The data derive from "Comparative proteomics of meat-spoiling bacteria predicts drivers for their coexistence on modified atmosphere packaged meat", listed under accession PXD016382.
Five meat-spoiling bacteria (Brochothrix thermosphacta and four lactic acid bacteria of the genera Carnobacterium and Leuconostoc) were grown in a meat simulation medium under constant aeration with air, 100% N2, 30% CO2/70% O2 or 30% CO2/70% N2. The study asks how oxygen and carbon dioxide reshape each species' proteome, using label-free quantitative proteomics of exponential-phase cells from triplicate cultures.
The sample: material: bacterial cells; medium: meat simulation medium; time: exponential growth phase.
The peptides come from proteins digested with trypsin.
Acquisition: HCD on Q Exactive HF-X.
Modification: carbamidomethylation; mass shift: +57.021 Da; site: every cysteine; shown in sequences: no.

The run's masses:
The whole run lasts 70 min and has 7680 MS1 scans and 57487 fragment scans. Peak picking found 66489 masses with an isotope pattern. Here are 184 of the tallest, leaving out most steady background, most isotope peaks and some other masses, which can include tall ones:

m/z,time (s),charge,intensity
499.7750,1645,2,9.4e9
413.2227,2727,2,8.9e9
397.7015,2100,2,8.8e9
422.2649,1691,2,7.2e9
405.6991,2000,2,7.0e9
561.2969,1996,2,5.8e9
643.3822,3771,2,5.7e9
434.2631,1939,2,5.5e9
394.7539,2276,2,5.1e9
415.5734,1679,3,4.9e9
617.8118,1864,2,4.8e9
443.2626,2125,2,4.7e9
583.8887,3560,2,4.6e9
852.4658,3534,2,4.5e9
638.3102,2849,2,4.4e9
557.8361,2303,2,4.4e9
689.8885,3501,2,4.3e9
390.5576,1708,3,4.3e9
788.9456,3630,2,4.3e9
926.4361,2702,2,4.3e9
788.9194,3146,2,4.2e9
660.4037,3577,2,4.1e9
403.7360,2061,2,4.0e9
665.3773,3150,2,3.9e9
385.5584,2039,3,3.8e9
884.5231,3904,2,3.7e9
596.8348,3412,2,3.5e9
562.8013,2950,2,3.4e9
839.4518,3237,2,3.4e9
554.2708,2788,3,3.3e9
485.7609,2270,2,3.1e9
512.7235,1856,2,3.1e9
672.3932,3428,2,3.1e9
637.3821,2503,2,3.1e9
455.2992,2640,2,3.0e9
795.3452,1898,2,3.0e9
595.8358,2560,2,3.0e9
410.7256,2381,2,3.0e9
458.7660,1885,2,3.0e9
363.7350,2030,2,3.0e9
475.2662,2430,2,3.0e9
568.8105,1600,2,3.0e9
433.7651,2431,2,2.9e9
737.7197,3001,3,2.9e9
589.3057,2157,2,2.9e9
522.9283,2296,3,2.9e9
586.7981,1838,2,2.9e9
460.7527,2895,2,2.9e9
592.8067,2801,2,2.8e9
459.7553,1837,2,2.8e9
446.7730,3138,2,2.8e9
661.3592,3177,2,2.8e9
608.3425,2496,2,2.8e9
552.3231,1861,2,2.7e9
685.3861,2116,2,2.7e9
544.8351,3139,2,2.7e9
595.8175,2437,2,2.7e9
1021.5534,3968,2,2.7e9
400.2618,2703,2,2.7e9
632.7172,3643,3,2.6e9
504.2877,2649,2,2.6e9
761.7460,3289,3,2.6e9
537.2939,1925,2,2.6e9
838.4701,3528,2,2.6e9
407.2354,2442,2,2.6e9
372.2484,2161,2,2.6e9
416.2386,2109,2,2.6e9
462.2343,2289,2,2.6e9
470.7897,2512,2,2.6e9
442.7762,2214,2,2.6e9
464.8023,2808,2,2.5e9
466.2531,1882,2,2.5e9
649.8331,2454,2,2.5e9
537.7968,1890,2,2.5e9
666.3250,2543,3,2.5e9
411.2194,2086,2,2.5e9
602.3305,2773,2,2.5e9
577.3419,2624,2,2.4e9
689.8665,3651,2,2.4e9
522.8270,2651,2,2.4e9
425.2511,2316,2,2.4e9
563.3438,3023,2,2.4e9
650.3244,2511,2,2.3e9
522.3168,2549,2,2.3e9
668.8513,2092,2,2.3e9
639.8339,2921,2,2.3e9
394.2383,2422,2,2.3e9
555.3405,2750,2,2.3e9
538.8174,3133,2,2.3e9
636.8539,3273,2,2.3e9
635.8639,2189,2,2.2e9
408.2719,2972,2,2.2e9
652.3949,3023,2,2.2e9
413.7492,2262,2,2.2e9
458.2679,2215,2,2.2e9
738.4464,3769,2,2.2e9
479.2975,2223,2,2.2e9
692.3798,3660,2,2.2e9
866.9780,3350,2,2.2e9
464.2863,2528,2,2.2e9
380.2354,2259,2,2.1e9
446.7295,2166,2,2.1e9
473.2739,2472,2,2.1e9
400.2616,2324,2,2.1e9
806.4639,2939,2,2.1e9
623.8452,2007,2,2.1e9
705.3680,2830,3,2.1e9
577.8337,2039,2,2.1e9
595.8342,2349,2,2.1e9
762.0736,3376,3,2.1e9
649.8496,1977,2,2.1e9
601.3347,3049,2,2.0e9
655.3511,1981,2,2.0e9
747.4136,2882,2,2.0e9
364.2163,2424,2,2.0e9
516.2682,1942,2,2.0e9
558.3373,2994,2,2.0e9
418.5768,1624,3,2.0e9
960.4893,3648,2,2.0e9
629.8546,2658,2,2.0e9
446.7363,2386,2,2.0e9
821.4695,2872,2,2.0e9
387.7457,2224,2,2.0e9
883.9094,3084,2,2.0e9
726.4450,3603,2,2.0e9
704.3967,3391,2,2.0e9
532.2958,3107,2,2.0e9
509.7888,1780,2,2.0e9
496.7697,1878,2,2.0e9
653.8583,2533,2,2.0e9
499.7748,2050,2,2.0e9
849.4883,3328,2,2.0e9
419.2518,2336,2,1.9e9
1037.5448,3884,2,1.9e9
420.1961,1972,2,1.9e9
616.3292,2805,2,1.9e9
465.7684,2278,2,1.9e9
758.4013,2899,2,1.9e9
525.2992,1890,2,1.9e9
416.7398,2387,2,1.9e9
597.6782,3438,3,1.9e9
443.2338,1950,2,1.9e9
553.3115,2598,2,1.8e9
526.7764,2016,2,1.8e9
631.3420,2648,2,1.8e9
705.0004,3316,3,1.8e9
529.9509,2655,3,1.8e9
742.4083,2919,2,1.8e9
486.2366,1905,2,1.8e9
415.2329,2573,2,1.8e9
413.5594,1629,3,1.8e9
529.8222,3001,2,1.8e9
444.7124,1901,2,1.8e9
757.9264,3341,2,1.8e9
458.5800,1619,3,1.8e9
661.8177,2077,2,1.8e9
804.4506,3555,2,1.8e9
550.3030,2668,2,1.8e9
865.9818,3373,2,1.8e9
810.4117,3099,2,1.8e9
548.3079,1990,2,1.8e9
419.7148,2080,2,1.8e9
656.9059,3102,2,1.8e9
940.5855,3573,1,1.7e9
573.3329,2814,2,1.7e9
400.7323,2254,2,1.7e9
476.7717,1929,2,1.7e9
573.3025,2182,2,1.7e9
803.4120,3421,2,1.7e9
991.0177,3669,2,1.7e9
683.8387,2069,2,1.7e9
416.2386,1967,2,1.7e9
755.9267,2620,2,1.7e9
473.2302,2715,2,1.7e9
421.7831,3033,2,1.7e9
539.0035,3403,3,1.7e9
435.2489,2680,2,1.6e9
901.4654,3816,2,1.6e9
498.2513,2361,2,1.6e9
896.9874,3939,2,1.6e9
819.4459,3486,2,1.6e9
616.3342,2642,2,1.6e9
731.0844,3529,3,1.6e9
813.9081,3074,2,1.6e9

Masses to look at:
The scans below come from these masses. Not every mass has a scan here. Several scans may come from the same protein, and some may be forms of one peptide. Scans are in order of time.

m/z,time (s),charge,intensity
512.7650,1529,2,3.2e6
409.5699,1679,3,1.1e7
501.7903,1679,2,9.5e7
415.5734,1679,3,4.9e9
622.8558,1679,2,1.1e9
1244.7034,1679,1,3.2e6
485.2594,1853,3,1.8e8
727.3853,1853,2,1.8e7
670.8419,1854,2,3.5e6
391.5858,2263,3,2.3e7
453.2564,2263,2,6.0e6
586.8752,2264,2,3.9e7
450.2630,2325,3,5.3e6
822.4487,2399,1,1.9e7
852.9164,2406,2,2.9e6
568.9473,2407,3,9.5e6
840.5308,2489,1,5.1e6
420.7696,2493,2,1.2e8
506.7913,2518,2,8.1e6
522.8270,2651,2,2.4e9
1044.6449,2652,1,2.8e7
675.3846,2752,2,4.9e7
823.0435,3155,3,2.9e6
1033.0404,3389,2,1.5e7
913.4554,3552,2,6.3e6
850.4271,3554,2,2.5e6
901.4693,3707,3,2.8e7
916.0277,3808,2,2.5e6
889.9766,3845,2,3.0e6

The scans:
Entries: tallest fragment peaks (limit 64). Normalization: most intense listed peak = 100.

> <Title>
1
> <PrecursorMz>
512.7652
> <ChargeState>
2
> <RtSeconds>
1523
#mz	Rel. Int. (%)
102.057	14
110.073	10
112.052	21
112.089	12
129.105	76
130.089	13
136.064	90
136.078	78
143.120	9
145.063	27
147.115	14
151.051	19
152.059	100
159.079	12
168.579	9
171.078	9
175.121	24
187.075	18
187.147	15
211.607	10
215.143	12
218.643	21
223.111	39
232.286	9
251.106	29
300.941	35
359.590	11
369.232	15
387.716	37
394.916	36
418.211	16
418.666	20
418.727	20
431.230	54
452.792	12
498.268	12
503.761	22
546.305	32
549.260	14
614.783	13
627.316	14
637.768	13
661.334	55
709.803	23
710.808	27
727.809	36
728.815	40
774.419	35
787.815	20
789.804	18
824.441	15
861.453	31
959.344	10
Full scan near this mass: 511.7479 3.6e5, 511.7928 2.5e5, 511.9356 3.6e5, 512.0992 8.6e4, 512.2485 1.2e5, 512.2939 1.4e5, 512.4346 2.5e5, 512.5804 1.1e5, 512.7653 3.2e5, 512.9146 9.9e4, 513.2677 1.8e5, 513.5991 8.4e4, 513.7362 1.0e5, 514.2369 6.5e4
Call: YSLDKNER (very high)
Peak identities:
immonium Y 136.078
y5 661.334
y7²⁺ 431.230
a2 223.111
y6²⁺ 387.716
y6 774.419
y4 546.305
y7 861.453
b2 251.106
y1 175.121
p-H2O²⁺ 503.761
y3 418.211
immonium E 102.057
immonium R-NH3 112.089

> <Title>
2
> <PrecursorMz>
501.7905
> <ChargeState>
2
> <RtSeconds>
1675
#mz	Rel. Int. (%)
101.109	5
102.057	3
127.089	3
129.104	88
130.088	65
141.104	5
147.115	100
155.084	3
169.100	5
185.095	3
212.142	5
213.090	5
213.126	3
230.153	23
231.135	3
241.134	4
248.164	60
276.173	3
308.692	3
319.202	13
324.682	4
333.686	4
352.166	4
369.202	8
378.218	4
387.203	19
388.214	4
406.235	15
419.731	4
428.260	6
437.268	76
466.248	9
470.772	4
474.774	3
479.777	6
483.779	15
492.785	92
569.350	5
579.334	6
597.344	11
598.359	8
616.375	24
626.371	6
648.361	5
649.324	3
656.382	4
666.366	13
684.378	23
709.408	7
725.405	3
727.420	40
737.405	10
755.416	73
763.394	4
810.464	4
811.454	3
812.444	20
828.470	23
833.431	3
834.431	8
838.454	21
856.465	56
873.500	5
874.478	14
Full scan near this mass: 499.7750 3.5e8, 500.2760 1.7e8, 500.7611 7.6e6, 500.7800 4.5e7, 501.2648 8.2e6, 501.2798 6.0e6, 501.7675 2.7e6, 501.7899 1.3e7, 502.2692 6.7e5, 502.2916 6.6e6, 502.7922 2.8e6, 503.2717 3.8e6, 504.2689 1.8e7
Call: ETRPLSATK (very high)
Peak identities:
y1 147.115
p-H2O²⁺ 492.785
y1-H2O 129.104
y8²⁺ 437.268
b7 755.416
y1-NH3 130.088
y2 248.164
b8 856.465
a7 727.420
y6 616.375
b6 684.378
a8 828.470
y2-H2O 230.153
b8-H2O 838.454
b3 387.203
y4 406.235
b6-H2O 666.366
y3 319.202
b5 597.344
b7-H2O 737.405
b4-H2O 466.248
y6-H2O 598.359
y8-H2O²⁺ 428.260
b5-H2O 579.334
immonium K 101.109
a5 569.350
b2-H2O 213.090
b6-H2O²⁺ 333.686
b8-H2O²⁺ 419.731
a6 656.382
a1 102.057
y6²⁺ 308.692
y2-NH3 231.135

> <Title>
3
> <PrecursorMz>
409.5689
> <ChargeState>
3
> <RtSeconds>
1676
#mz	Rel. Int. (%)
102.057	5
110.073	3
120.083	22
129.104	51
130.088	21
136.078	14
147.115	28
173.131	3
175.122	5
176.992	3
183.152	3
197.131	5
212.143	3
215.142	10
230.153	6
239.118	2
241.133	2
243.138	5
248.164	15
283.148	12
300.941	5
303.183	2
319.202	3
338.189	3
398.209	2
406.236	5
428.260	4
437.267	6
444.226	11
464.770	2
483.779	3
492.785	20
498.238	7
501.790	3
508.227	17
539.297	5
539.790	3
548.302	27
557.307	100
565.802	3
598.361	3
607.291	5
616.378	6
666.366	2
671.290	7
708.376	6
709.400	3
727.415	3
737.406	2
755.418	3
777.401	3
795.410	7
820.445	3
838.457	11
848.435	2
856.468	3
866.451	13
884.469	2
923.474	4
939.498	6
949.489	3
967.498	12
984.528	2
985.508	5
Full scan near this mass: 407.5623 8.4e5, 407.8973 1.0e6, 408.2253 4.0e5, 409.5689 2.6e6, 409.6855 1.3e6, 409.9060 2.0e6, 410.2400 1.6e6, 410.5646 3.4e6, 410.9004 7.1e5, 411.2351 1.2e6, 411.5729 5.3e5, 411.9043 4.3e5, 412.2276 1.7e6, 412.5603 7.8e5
Relative to scan 2, the neutral mass is about 224.12 Da heavier. The two peak together, so the shorter may have broken off the longer in the ion source. The peaks in common include that scan's y1, y2, y3, y4, y6 and y8²⁺.
Call: IEE(-18.01)TRPLSATK (low); IEET(-18.01)RPLSATK (very low)
Peak identities, assuming the first:
y10²⁺ 557.307
y1-H2O 129.104
y1 147.115
y10-H2O²⁺ 548.302
y1-NH3 130.088
y9²⁺ 492.785
y2 248.164
a2 215.142
int. EE(-18.01)TR 498.238
y2-H2O 230.153
y6 616.378
y8²⁺ 437.267
b6 708.376
y4 406.236
b2 243.138
immonium E 102.057
y8-H2O²⁺ 428.260
y3 319.202
y9-H2O²⁺ 483.779
y6-H2O 598.361

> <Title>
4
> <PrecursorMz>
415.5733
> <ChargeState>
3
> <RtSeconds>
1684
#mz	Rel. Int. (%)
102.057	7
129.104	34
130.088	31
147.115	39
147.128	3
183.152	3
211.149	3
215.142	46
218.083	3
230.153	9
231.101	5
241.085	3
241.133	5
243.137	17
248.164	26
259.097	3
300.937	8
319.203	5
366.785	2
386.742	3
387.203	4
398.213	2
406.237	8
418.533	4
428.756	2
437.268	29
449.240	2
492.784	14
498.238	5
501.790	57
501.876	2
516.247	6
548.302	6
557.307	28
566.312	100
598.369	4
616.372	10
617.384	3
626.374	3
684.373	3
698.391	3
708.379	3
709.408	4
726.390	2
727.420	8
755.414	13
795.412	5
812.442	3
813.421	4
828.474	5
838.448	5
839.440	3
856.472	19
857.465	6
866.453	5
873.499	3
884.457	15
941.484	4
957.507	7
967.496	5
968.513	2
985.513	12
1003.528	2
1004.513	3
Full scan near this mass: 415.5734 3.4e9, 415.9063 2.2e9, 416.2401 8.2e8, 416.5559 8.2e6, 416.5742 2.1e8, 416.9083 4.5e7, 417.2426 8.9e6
Relative to scan 2, this peptide measures about 242.13 Da heavier. The two peak together, so the shorter may have broken off the longer in the ion source. The peaks in common include that scan's y1, y2, y3, y4, y6 and y8²⁺.
Call: IEETRPLSATK (very high)
Peak identities:
y10²⁺ 566.312
y9²⁺ 501.790
a2 215.142
y1 147.115
y1-H2O 129.104
y1-NH3 130.088
y8²⁺ 437.268
y10-H2O²⁺ 557.307
y2 248.164
b2 243.137
y9-H2O²⁺ 492.784
y6 616.372
y2-H2O 230.153
y4 406.237
immonium E 102.057
int. EETR 516.247
y3 319.203
int. ET 231.101
y6-H2O 598.369
int. ETR 387.203
int. EE-H2O 241.085
y7²⁺ 386.742
int. EE 259.097
b6-H2O 708.379
a6 698.391
b6 726.390
y8-NH3²⁺ 428.756

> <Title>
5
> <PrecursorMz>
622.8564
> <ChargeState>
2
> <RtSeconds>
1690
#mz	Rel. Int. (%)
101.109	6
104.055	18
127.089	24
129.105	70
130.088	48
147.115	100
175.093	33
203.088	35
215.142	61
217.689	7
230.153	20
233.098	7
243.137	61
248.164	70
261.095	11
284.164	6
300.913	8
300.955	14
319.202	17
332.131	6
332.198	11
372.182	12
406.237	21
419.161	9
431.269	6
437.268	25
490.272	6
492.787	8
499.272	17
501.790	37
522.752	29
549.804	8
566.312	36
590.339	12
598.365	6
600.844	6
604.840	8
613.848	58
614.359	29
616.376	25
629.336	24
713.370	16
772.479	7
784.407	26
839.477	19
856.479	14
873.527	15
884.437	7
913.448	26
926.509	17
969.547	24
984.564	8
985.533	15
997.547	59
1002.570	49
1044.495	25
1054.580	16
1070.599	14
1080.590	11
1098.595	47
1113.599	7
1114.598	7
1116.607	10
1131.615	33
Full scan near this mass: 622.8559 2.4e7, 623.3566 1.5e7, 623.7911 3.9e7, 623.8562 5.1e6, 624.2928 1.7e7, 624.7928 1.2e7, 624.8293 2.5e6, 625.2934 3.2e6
The same neutral mass as scan 4, at another charge and at about the same time. The peaks in common include scan 4's y1, y2, y3, y4, y6, y8²⁺, y9²⁺ and y10²⁺.
Call: IEETRPLSATK (very high)
Peak identities:
y1 147.115
y1-H2O 129.105
y2 248.164
a2 215.142
b2 243.137
b9 997.547
p-H2O²⁺ 613.848
y9 1002.570
y1-NH3 130.088
b10 1098.595
y9²⁺ 501.790
y10²⁺ 566.312
y10 1131.615
y8²⁺ 437.268
y6 616.376
b5 629.336
a9 969.547
y4 406.237
y2-H2O 230.153
b7 839.477
y3 319.202
b9²⁺ 499.272
b8 926.509
y8 873.527
a10 1070.599
b3 372.182
b10-H2O 1080.590
y9-H2O 984.564
b10²⁺ 549.804
y9-H2O²⁺ 492.787
y10-NH3 1114.598
y10-H2O 1113.599
y7 772.479
b9-H2O²⁺ 490.272
y6-H2O 598.365
immonium K 101.109

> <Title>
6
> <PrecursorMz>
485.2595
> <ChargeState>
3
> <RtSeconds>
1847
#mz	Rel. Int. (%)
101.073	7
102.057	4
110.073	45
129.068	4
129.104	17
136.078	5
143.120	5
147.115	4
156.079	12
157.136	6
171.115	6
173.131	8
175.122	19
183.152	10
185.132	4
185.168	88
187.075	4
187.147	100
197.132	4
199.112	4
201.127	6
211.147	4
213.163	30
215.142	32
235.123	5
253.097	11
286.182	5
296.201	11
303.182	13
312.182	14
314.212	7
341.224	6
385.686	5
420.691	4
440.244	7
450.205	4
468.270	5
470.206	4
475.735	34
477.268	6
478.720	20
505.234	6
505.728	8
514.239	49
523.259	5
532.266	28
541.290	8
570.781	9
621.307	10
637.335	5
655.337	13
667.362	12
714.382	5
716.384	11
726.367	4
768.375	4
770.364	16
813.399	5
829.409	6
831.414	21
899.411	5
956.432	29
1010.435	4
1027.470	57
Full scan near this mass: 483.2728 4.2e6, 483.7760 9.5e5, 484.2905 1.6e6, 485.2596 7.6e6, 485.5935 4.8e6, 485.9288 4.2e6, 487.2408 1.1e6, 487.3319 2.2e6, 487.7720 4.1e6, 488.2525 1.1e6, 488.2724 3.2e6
Call: IVTIAGEDNTQHR (very high)
Peak identities:
int. TI-CO 187.147
a2 185.168
y9 1027.470
y9²⁺ 514.239
immonium H 110.073
int. TI 215.142
b2 213.163
y8 956.432
y8²⁺ 478.720
y1 175.122
y6 770.364
y2 312.182
y5 655.337
b3-H2O 296.201
y11²⁺ 621.307
y10²⁺ 570.781
y4 541.290
y9-NH3²⁺ 505.728
int. VT-CO 173.131
y3 440.244
b3 314.212
immonium Q 101.073
int. VT 201.127
y9-H2O²⁺ 505.234
int. IA-CO 157.136
int. TIA 286.182
y7 899.411
y6²⁺ 385.686
int. IA 185.132
y9-NH3 1010.435
int. TI-H2O 197.132
int. AG 129.068
immonium E 102.057
int. GE 187.075
y8-NH3²⁺ 470.206
y7²⁺ 450.205

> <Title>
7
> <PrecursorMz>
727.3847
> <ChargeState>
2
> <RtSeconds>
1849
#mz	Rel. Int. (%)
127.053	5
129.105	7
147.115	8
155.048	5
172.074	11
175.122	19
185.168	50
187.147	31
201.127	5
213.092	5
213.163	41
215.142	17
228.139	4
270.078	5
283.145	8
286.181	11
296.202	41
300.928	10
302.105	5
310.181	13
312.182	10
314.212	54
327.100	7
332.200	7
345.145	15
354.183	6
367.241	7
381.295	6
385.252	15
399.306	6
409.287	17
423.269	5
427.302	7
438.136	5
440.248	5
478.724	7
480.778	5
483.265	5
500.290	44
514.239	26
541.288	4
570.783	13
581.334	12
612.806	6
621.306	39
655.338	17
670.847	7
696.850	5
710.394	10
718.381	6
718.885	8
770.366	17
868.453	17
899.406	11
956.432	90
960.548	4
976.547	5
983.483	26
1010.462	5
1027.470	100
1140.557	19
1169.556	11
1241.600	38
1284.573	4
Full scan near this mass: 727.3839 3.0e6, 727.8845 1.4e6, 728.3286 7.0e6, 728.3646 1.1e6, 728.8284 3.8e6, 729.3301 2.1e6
Same neutral mass as scan 6, in a different charge state and at about the same time. Shared peaks include scan 6's y6, y7, y8, y8²⁺, y9, y9²⁺, y10²⁺ and y11²⁺.
Call: IVTIAGEDNTQHR (very high)
Peak identities:
y9 1027.470
y8 956.432
b3 314.212
a2 185.168
b2 213.163
b3-H2O 296.202
y11²⁺ 621.306
y11 1241.600
int. TI-CO 187.147
y9²⁺ 514.239
y10 1140.557
y1 175.122
y5 655.338
y6 770.366
int. TI 215.142
b4-H2O 409.287
int. VTIA 385.252
y10²⁺ 570.783
y7 899.406
int. TIA 286.181
y2 312.182
p-H2O²⁺ iso1 718.885
b4 427.302
y8²⁺ 478.724
y12²⁺ 670.847
p-H2O²⁺ 718.381
int. GED 302.105
int. VT 201.127
y4 541.288

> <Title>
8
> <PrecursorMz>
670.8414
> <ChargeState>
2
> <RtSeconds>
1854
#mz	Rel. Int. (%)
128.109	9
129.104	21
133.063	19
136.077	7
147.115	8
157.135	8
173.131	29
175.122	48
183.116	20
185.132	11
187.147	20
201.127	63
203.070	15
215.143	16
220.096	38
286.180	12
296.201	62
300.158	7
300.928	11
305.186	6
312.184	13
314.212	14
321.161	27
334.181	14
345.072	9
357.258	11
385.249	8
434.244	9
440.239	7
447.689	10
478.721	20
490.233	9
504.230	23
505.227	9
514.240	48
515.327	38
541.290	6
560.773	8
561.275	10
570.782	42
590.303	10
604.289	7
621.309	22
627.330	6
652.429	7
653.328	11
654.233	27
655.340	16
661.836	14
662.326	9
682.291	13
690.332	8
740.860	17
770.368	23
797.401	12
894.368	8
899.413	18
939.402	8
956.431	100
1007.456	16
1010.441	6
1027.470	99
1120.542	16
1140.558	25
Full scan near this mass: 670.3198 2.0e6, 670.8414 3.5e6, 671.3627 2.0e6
Relative to scan 7, the neutral mass is about 113.09 Da lighter. The two peak together, so the shorter may have broken off the longer in the ion source. The peaks in common include that scan's y7, y8, y8²⁺, y9, y9²⁺, y10, y10²⁺ and y11²⁺. Shifted by that mass: scan 7's b3 to 201.127 (b2 here), b4 to 314.212 (b3 here).
Call: VTIAGEDNTQHR (very high)
Peak identities:
y8 956.431
y9 1027.470
b2 201.127
b3-H2O 296.201
y1 175.122
y9²⁺ 514.240
y10²⁺ 570.782
a2 173.131
y10 1140.558
y6 770.368
y11²⁺ 621.309
b2-H2O 183.116
int. TI-CO 187.147
y8²⁺ 478.721
y7 899.413
y5 655.340
int. TI 215.143
b3 314.212
p-H2O²⁺ 661.836
y2 312.184
int. TIA 286.180
a4 357.258
int. IA 185.132
p-NH3²⁺ 662.326
int. IA-CO 157.135
b4 385.249
y8-NH3 939.402
y3 440.239
y4 541.290
y9-NH3 1010.441

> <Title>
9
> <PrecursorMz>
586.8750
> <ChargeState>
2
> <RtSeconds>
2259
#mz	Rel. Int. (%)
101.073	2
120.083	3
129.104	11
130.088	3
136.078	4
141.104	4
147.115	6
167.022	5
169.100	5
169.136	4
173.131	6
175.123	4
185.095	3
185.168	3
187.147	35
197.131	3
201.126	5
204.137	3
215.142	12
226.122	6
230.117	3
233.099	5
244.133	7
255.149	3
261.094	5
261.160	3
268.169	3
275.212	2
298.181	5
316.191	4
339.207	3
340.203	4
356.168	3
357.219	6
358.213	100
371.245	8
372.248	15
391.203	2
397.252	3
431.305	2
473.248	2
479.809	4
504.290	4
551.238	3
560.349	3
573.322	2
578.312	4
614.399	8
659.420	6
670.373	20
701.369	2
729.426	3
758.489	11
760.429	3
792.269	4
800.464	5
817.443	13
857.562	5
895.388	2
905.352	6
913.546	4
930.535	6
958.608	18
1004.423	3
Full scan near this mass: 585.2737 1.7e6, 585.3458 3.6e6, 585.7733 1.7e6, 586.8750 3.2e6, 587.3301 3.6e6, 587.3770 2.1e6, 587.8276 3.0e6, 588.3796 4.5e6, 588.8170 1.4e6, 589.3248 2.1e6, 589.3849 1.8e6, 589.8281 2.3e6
Call: TITVVVEGVKK (very high)
Peak identities:
a2 187.147
y9 958.608
b2 215.142
y1-H2O 129.104
y7 758.489
y1 147.115
y6 659.420
y8 857.562
b3-H2O 298.181
b3 316.191
y9²⁺ 479.809
b2-H2O 197.131
y1-NH3 130.088
b4-H2O 397.252
y5 560.349
y2 275.212
y4 431.305

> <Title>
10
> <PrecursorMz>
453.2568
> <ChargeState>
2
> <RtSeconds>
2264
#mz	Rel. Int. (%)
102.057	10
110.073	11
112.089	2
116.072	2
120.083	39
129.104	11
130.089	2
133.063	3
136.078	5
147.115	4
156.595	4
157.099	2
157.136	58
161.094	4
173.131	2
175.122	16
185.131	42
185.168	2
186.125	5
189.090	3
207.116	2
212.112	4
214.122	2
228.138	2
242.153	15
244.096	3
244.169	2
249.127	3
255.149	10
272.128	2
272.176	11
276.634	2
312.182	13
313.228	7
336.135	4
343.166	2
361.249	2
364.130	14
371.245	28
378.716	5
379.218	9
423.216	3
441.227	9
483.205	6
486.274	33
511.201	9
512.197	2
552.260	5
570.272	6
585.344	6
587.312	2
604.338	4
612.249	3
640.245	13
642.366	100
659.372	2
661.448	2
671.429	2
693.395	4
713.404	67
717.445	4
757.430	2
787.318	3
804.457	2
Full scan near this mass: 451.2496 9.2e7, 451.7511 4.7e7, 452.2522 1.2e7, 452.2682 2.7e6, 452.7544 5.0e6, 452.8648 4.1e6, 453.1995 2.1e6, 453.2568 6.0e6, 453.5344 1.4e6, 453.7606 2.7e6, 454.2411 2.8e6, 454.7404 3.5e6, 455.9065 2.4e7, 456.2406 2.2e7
Call: TSIQDLTK (high)
Peak identities:
y1-H2O 129.104
a2 161.094
y5 604.338
y1 147.115
b2 189.090
y7 804.457
y1-NH3 130.089
y3 361.249
y5-NH3 587.312

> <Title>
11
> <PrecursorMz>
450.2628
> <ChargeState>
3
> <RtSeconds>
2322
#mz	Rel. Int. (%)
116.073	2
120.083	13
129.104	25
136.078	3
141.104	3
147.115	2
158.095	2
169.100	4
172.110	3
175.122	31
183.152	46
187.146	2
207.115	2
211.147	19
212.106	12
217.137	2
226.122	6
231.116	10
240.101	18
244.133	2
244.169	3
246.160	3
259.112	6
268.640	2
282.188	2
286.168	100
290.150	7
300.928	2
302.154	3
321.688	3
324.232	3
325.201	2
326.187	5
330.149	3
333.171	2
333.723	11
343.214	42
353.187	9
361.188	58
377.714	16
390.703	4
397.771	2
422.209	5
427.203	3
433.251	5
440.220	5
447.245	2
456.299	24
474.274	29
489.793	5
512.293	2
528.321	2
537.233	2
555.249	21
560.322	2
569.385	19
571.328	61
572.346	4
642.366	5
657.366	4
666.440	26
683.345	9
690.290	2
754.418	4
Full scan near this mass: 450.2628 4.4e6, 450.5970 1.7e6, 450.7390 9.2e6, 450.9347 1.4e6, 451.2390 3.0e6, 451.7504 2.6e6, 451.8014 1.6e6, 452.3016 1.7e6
Call: QELS(-18.01)DKPLLPAR (low); QELSD(-18.01)KPLLPAR (very low); QE(-18.01)LSDKPLLPAR (very low)
Peak identities, assuming the first:
y3 343.214
y1 175.122
y6 666.440
y4 456.299
b5 555.249
y5 569.385
b2-H2O 240.101
y6²⁺ 333.723
b3-H2O 353.187
b6 683.345
y3-NH3 326.187
b4 440.220
y9²⁺ 489.793
b4-H2O 422.209
b7²⁺ 390.703
y3²⁺ 172.110
y2 246.160
int. PLL 324.232
b5-H2O 537.233
b8²⁺ 447.245
y1-NH3 158.095
b6-H2O²⁺ 333.171
y3-H2O 325.201
y7²⁺ 397.771

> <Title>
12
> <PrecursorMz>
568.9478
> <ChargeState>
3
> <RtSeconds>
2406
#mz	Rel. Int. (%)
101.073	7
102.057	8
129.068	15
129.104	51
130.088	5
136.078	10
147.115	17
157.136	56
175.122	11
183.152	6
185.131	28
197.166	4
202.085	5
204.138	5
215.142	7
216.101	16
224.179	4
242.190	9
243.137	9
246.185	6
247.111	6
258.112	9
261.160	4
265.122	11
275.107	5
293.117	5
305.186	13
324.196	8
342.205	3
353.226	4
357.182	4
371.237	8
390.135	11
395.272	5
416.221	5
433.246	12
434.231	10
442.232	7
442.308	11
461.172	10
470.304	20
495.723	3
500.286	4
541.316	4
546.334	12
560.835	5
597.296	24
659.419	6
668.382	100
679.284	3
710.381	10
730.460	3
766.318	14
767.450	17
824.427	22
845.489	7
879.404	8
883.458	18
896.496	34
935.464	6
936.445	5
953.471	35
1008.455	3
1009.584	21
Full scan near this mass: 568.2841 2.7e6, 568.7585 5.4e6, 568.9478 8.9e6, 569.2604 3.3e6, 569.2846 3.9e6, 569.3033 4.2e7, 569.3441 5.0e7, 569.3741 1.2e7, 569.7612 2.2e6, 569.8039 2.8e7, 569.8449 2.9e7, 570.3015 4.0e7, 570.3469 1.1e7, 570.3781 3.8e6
Call: TNLSNYEPNMHGSLK (high)
Peak identities:
y1-H2O 129.104
y8 883.458
y1 147.115
b2 216.101
immonium Y 136.078
immonium E 102.057
y8²⁺ 442.232
y1-NH3 130.088
b4 416.221
y5 541.316
Likely also present: KLEVPAPIDR (2+, m/z 569.34): y1 175.122, b2 242.190, b3 371.237, b4 470.304, y4 500.286, y6 668.382, y7 767.450, y8 896.496, y9 1009.584

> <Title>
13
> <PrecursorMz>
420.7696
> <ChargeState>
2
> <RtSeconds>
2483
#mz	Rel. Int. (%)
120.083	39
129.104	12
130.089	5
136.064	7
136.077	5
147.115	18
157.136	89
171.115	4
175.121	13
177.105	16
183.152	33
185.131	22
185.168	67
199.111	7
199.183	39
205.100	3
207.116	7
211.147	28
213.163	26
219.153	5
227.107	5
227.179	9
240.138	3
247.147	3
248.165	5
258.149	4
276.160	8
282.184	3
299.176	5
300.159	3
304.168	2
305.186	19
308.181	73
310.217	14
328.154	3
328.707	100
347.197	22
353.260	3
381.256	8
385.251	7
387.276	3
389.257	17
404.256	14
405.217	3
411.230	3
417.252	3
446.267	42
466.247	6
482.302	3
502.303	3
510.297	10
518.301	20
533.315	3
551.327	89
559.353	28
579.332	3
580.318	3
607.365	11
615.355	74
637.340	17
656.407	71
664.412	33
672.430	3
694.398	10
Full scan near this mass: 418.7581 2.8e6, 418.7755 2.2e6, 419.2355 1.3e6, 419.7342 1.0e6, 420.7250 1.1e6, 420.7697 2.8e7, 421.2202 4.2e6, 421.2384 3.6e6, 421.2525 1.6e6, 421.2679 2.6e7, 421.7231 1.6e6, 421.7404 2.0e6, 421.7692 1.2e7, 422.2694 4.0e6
Call: ALPLVAEK (very high)
Peak identities:
y6²⁺ 328.707
a2 157.136
y6 656.407
y4 446.267
y5 559.353
b2 185.131
y3 347.197
y1 147.115
int. PLV 310.217
y1-H2O 129.104
int. PLVAE 510.297
int. PLVA 381.256
y2 276.160
y7²⁺ 385.251
y1-NH3 130.089
y2-H2O 258.149
int. VAE 300.159
b3 282.184

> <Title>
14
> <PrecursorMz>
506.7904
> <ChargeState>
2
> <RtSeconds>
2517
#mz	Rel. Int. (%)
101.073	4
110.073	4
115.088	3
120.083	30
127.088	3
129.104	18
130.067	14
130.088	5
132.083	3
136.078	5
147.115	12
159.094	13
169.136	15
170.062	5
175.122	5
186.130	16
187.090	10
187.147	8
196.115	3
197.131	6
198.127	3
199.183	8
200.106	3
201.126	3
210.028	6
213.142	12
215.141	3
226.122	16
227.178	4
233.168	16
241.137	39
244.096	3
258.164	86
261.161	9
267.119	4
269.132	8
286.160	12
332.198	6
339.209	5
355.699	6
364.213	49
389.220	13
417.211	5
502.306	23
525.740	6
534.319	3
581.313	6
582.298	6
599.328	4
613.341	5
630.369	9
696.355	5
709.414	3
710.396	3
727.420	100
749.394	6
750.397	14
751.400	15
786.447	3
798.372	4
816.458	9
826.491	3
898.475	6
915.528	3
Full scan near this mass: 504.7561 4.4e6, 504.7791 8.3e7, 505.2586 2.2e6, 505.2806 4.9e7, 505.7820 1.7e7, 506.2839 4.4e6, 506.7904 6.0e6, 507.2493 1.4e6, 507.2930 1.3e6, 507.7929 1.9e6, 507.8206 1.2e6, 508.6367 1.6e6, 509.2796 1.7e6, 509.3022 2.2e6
Call: WVPQLGGQK (very high)
Peak identities:
y7 727.420
a2 258.164
y7²⁺ 364.213
y5 502.306
y1-H2O 129.104
int. PQ 226.122
int. VP-CO 169.136
y4 389.220
immonium W 159.094
b2 286.160
y1 147.115
y6 630.369
y7-NH3²⁺ 355.699
int. VP 197.131
int. PQLGGQ 581.313
y3 332.198
y1-NH3 130.088
int. PQL 339.209
y6-NH3 613.341
immonium Q 101.073
y7-NH3 710.396
int. PQ-CO 198.127
y8 826.491

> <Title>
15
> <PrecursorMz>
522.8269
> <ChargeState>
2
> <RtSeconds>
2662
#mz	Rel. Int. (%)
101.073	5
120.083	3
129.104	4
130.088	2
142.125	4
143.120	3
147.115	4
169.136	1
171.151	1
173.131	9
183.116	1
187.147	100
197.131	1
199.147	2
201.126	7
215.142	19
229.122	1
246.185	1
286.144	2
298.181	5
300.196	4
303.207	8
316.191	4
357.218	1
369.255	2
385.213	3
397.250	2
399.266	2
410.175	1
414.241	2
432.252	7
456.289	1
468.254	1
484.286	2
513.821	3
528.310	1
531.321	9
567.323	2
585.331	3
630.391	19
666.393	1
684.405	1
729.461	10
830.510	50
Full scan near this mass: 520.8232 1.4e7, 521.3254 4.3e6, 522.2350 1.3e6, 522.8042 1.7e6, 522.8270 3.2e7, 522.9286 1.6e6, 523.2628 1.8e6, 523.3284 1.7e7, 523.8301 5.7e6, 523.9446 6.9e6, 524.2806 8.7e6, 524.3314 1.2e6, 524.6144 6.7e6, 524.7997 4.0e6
Against scan 9, this peptide measures about 128.10 Da lighter. Shared peaks include that scan's b2, b3 and y1. Shifted by that mass: that scan's y4 to 303.207 (y3 here), y5 to 432.252 (y4 here), y6 to 531.321 (y5 here), y7 to 630.391 (y6 here), y8 to 729.461 (y7 here).
Call: TITVVVEGVK (very high)
Peak identities:
a2 187.147
y8 830.510
y6 630.391
b2 215.142
y7 729.461
y5 531.321
int. TV-CO 173.131
y3 303.207
int. TV 201.126
y4 432.252
b3-H2O 298.181
int. TVV 300.196
b3 316.191
y1-H2O 129.104
y1 147.115
int. VVEG 385.213
p-H2O²⁺ 513.821
b4-H2O 397.250
y1-NH3 130.088
int. TVVV 399.266
int. VEG 286.144
int. VV 199.147
y4-H2O 414.241
int. VE 229.122
int. VV-CO 171.151
int. TV-H2O 183.116
y2 246.185
b2-H2O 197.131

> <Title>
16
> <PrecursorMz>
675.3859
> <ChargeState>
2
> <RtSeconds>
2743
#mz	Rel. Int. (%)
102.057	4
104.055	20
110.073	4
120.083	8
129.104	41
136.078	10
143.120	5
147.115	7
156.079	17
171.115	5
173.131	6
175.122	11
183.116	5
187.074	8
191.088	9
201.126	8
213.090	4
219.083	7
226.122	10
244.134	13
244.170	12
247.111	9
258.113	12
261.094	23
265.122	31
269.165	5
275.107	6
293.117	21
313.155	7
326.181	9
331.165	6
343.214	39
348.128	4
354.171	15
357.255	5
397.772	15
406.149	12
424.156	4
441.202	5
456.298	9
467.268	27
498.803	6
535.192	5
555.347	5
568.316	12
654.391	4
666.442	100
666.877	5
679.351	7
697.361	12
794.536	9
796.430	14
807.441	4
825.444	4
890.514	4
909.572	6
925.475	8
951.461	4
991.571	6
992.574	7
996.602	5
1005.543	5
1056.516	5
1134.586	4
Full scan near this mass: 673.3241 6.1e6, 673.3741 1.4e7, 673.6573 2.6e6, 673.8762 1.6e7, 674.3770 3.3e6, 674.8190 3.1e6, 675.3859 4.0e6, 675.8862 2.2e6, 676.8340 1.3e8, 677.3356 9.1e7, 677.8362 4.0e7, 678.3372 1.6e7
Call: (-17.03)-QELSDKPLLPAR (very high)
Peak identities:
y6 666.442
y3 343.214
b3 354.171
y7²⁺ 397.772
y1 175.122
y7 794.536
y4 456.298
int. SDK-H2O 313.155
y9²⁺ 498.803
int. SDK 331.165
y8 909.572
p-NH3²⁺ 666.877
b4 441.202
y9 996.602
y10²⁺ 555.347
immonium E 102.057
a2 213.090

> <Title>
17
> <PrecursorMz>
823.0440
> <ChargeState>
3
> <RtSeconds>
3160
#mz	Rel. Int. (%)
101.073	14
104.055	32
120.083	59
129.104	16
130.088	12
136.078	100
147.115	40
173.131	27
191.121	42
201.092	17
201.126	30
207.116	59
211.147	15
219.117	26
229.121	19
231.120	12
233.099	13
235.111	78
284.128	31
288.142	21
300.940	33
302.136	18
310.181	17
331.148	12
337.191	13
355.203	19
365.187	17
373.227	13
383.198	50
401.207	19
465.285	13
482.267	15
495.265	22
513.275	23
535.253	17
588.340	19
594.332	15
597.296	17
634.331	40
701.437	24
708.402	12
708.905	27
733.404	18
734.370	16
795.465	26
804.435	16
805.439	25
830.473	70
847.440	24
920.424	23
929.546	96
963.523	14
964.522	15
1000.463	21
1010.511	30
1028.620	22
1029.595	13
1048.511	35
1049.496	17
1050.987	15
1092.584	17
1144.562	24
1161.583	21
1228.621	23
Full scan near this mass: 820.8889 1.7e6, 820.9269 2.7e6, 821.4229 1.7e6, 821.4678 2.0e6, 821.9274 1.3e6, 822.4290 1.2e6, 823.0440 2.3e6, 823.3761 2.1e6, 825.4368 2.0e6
Call: YAMTGMQM(+15.99)DLFLQADHEGTYK picked at isotope +1 (low); YAMTGM(+15.99)QMDLFLQADHEGTYK picked at isotope +1 (low)
Peak identities, assuming the first:
immonium Y 136.078
b2 235.111
immonium F 120.083
a2 207.116
y1 147.115
immonium M 104.055
y8 920.424
y17²⁺ 1000.463
y5 597.296
y2 310.181
y1-H2O 129.104
y18²⁺ 1050.987
immonium Q 101.073
y1-NH3 130.088

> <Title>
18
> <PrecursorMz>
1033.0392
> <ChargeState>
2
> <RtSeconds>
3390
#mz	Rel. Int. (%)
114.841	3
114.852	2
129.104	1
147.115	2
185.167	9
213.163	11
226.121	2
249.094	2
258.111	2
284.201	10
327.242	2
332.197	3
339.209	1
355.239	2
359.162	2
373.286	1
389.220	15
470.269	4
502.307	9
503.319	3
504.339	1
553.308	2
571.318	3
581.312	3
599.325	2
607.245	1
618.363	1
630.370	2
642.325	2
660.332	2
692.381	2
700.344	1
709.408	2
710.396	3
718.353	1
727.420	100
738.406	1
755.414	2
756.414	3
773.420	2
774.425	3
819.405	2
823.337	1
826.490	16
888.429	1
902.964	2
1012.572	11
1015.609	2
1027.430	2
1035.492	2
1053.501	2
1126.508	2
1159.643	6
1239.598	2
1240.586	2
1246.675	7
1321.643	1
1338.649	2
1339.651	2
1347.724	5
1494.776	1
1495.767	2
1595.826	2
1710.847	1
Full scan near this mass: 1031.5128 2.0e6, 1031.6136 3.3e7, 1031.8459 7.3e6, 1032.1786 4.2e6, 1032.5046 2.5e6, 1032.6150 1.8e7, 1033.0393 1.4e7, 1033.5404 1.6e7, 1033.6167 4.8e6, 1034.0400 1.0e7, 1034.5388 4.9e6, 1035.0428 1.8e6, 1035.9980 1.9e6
Against scan 14, the neutral mass is about 1052.50 Da heavier. Recurring here: scan 14's y1, y3, y4, y5, y6, y7 and y8. Moved by the same mass: that scan's b2 to 1338.649 (b12 here).
Call: LVAADTM(+15.99)TSFWVPQLGGQK (very high)
Peak identities:
y7 727.420
y8 826.490
y4 389.220
b2 213.163
y9 1012.572
b3 284.201
y5 502.307
a2 185.167
y11 1246.675
y10 1159.643
y12 1347.724
b5 470.269
y7-NH3 710.396
y3 332.197
b6 571.318
int. PQLGGQ 581.312
b4 355.239
y1 147.115
b11 1239.598
b10-H2O 1035.492
y6 630.370
b12 iso1 1339.651
int. AAD 258.111
int. AADT 359.162
b12 1338.649
int. TM(+15.99) 249.094
b8 819.405
a4 327.242
b10 1053.501
b6-H2O 553.308
int. PQ 226.121
b9-H2O 888.429
b7 718.353
y15 1710.847
y1-H2O 129.104
int. PQL 339.209
b7-H2O 700.344

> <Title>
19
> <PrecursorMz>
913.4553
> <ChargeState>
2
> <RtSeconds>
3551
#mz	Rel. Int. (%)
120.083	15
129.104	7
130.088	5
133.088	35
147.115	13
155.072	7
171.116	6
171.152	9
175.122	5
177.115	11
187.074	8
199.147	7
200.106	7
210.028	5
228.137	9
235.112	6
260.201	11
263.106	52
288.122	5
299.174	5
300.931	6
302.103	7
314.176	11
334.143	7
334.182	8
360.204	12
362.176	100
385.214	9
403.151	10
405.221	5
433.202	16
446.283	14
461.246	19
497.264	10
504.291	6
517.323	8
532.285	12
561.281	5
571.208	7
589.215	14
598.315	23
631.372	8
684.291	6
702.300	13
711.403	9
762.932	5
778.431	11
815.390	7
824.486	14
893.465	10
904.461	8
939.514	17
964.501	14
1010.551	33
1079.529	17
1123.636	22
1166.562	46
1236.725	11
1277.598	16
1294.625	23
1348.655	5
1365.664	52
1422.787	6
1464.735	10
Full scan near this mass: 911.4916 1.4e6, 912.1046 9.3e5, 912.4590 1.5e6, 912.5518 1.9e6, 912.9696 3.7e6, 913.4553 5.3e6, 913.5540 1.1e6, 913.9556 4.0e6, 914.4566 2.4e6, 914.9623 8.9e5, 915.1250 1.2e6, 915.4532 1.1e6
Call: FDVVAQSDADFNAWIK (very high)
Peak identities:
b3 362.176
b2 263.106
y12 1365.664
y10 1166.562
y11 1294.625
b4 461.246
y9 1079.529
y11-NH3 1277.598
immonium F 120.083
y3 446.283
y8 964.501
y1 147.115
b5 532.285
y6 778.431
y2 260.201
int. DVV 314.176
y13 1464.735
y7 893.465
int. VV-CO 171.152
int. DVVA 385.214
a3 334.182
y4 517.323
y5 631.372
int. AQ 200.106
y1-H2O 129.104
int. VV 199.147
int. ADF 334.143
int. VA 171.116
a2 235.112
a5 504.291
int. VAQ 299.174
y1-NH3 130.088
Likely also present: DADTGELLADLITHGQR (2+, m/z 912.97): y1 175.122, b2 187.074, b3 302.103, y3 360.204, b4 403.151, y4 497.264, b6 589.215, y5 598.315, b7 702.300, y6 711.403, b8 815.390, y7 824.486, y8 939.514, y9 1010.551, y10 1123.636, y11 1236.725, y13 1422.787

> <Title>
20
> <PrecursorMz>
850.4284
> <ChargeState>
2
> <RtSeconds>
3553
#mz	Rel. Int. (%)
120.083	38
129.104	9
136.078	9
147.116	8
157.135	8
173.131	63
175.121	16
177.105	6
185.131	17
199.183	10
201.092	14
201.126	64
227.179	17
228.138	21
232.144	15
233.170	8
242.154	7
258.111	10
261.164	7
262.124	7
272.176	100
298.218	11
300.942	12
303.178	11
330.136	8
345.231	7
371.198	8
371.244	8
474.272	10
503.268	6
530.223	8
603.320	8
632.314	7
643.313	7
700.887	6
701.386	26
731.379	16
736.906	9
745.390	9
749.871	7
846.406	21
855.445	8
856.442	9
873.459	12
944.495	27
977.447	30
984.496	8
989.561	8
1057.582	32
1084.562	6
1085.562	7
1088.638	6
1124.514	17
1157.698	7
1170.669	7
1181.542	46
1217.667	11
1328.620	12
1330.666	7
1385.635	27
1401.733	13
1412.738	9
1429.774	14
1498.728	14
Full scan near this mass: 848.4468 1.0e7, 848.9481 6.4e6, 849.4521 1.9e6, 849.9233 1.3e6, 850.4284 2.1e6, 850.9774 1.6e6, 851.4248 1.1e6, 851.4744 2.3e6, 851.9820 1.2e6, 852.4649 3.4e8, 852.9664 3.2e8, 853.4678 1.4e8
Call: TVLGFGFMDQEELGR picked at isotope +1 (very high)
Peak identities:
b2 201.126
a2 173.131
y10 1181.542
immonium F 120.083
y8 977.447
y12 1385.635
y7 846.406
y9 1124.514
y1 175.121
y6 731.379
y2 232.144
y13 1498.728
y11 1328.620
y4 474.272
int. QE 258.111
y5 603.320
y13²⁺ 749.871
int. GFG 262.124
y3 345.231

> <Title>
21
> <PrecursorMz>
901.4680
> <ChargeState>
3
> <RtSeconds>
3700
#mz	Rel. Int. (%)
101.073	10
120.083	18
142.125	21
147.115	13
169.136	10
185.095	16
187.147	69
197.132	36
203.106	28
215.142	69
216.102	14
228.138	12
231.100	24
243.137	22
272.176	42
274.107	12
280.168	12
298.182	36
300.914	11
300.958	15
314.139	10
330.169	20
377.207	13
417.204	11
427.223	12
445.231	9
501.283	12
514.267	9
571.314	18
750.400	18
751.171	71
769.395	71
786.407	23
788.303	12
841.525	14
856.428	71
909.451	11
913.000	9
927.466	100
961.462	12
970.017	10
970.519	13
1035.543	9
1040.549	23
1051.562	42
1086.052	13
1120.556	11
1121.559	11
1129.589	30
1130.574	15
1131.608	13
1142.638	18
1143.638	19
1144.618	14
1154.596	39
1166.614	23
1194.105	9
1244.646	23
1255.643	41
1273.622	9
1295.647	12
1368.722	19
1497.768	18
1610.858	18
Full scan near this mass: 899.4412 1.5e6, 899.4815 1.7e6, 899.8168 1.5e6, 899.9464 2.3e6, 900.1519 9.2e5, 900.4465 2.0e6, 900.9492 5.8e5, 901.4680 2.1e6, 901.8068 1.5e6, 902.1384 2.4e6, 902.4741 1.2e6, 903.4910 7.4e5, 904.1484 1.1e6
Call: ITTESTMNTILELTNIASPTGHTEK (very high)
Peak identities:
y9 927.466
y8 856.428
y7 769.395
b2 215.142
a2 187.147
y12 1255.643
y11 1154.596
b3-H2O 298.182
b2-H2O 197.132
y21²⁺ 1129.589
int. TT 203.106
int. TE 231.100
y23²⁺ 1244.646
y10 1040.549
int. LE 243.137
y13 1368.722
y15 1610.858
y14 1497.768
int. SP 185.095
int. NT 216.102
y1 147.115
y18²⁺ iso1 970.519
y3 377.207
y20²⁺ 1086.052
b4-H2O 427.223
int. NI 228.138
y9-H2O 909.451
y18²⁺ 970.017
y22²⁺ 1194.105
y4 514.267
b4 445.231
y17²⁺ 913.000
y19²⁺ 1035.543

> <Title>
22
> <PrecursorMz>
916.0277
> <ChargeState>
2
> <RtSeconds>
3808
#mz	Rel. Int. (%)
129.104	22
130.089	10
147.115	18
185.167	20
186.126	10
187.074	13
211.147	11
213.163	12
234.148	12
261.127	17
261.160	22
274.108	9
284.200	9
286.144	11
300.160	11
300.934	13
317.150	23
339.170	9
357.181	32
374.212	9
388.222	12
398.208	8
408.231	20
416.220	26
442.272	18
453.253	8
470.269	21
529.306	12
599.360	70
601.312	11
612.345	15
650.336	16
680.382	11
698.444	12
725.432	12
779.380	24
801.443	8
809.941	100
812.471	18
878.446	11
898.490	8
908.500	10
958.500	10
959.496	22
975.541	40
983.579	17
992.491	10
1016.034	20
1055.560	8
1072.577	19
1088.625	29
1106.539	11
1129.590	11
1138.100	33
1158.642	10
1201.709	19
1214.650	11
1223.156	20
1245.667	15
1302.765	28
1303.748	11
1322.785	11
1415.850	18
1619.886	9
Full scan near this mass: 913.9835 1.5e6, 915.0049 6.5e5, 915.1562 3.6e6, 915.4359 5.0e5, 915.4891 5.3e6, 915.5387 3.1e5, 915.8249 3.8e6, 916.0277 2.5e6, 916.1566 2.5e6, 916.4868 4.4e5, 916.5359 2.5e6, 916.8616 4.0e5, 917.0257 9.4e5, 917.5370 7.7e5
Call: TTNVLTLIYNVPNQLK (high)
Peak identities:
y5 599.360
y8 975.541
y9 1088.625
y11 1302.765
b4 416.220
b3 317.150
y1-H2O 129.104
y10 1201.709
y7 812.471
y1 147.115
y12 1415.850
b6-H2O 612.345
b7-H2O 725.432
b5 529.306
a4 388.222
y1-NH3 130.089
int. PNQL 453.253
b4-H2O 398.208
Likely also present: ADLGLMLLRPELSDLNNVENQFNK (3+, m/z 915.16): b2 187.074, y2 261.160, b3 300.160, b4 357.181, y3 408.231, b5 470.269, b6 601.312, y5 650.336, y6 779.380, y7 878.446, b9 983.579, y8 992.491, y9 1106.539

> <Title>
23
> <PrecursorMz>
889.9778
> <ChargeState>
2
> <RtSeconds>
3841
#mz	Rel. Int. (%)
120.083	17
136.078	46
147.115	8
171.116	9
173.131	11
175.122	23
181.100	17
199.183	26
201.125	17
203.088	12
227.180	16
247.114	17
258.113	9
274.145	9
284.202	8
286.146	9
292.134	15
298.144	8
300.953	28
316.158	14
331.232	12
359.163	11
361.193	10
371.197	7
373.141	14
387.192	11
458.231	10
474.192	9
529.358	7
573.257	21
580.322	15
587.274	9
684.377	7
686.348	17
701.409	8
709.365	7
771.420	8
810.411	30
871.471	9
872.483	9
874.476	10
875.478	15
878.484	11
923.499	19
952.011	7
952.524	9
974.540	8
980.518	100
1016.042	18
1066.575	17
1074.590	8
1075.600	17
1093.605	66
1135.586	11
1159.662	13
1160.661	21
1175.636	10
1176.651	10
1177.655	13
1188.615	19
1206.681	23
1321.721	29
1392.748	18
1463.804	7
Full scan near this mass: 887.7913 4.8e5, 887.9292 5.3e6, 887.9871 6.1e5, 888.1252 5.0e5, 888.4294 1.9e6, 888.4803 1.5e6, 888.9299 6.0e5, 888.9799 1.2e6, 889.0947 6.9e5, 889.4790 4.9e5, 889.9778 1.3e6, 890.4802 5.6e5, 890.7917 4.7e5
Call: VTDAADILGLTEYLER (very high)
Peak identities:
y8 980.518
y9 1093.605
immonium Y 136.078
y6 810.411
y11 1321.721
int. IL-CO 199.183
y10 1206.681
y1 175.122
b6 573.257
y7 923.499
y12 1392.748
b2 201.125
b7 686.348
y9-H2O 1075.600
int. IL 227.180
y4 580.322
b3 316.158
int. DAAD 373.141
b4 387.192
int. TDAA 359.163
a2 173.131
b5 458.231
int. LG 171.116
int. DAA 258.113
int. ILG 284.202
b3-H2O 298.144
int. AADI 371.197
y13 1463.804
y5 709.365

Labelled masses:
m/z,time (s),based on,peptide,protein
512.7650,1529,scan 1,YSLDKNER,Magnesium transporter CorA (A0A1D2L4P8)
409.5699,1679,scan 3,IEE(-18.01)TRPLSATK (site uncertain),rpsQ
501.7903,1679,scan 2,ETRPLSATK,rpsQ
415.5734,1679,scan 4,IEETRPLSATK,rpsQ
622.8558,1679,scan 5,IEETRPLSATK,rpsQ
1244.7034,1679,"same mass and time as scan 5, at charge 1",IEETRPLSATK,rpsQ
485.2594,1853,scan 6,IVTIAGEDNTQHR,Peptidase M42 (A0A1D2L5S7)
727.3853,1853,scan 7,IVTIAGEDNTQHR,Peptidase M42 (A0A1D2L5S7)
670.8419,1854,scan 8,VTIAGEDNTQHR,Peptidase M42 (A0A1D2L5S7)
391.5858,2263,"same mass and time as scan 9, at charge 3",TITVVVEGVKK,rpsQ
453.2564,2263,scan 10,TSIQDLTK,XRE family transcriptional regulator (A0A291BXG3)
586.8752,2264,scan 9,TITVVVEGVKK,rpsQ
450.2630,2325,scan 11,QELS(-18.01)DKPLLPAR (site uncertain),qoxA
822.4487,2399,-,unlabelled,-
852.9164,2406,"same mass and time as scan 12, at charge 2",TNLSNYEPNMHGSLK,qoxA
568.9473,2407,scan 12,TNLSNYEPNMHGSLK,qoxA
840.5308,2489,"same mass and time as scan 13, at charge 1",ALPLVAEK,Asp23/Gls24 family envelope stress response protein (A0A1D2KQA6)
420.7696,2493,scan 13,ALPLVAEK,Asp23/Gls24 family envelope stress response protein (A0A1D2KQA6)
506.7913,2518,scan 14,WVPQLGGQK,qoxA
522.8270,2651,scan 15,TITVVVEGVK,rpsQ
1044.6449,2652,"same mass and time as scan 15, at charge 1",TITVVVEGVK,rpsQ
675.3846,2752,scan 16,(-17.03)-QELSDKPLLPAR,qoxA
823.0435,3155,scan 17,YAMTGMQM(+15.99)DLFLQADHEGTYK picked at isotope +1 (site uncertain),qoxA
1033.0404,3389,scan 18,LVAADTM(+15.99)TSFWVPQLGGQK,qoxA
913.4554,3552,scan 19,FDVVAQSDADFNAWIK,qoxA
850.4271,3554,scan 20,TVLGFGFMDQEELGR picked at isotope +1,Putative transcriptional regulator (A0A1D2KS64)
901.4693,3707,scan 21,ITTESTMNTILELTNIASPTGHTEK,Peptidase M42 (A0A1D2L5S7)
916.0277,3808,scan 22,TTNVLTLIYNVPNQLK,Magnesium transporter CorA (A0A1D2L4P8)
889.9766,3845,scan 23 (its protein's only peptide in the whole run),VTDAADILGLTEYLER,msmX (rests on one peptide)

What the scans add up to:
- Scans 1 and 22: 2 peptides of Magnesium transporter CorA (CNY62_05600, A0A1D2L4P8). These scans cover residues 41-48 and 56-71 of its 302 residues.
- Scans 2, 3, 4, 5, 9 and 15: 4 peptides of Small ribosomal subunit protein uS17 (rpsQ, A0A1D2KD04). These scans cover residues 22-32 and 63-73 of its 87 residues.
- Scans 6, 7, 8 and 21: 3 peptides of Peptidase M42 (CNY62_03015, A0A1D2L5S7). These scans cover residues 3-27 and 52-64 of its 348 residues.
- Scans 11, 12, 14, 16, 17, 18 and 19: 6 peptides of Quinol oxidase subunit 2 (qoxA, A0A1D2L6J8). These scans cover residues 72-86, 164-203, 219-234 and 299-310 of its 336 residues.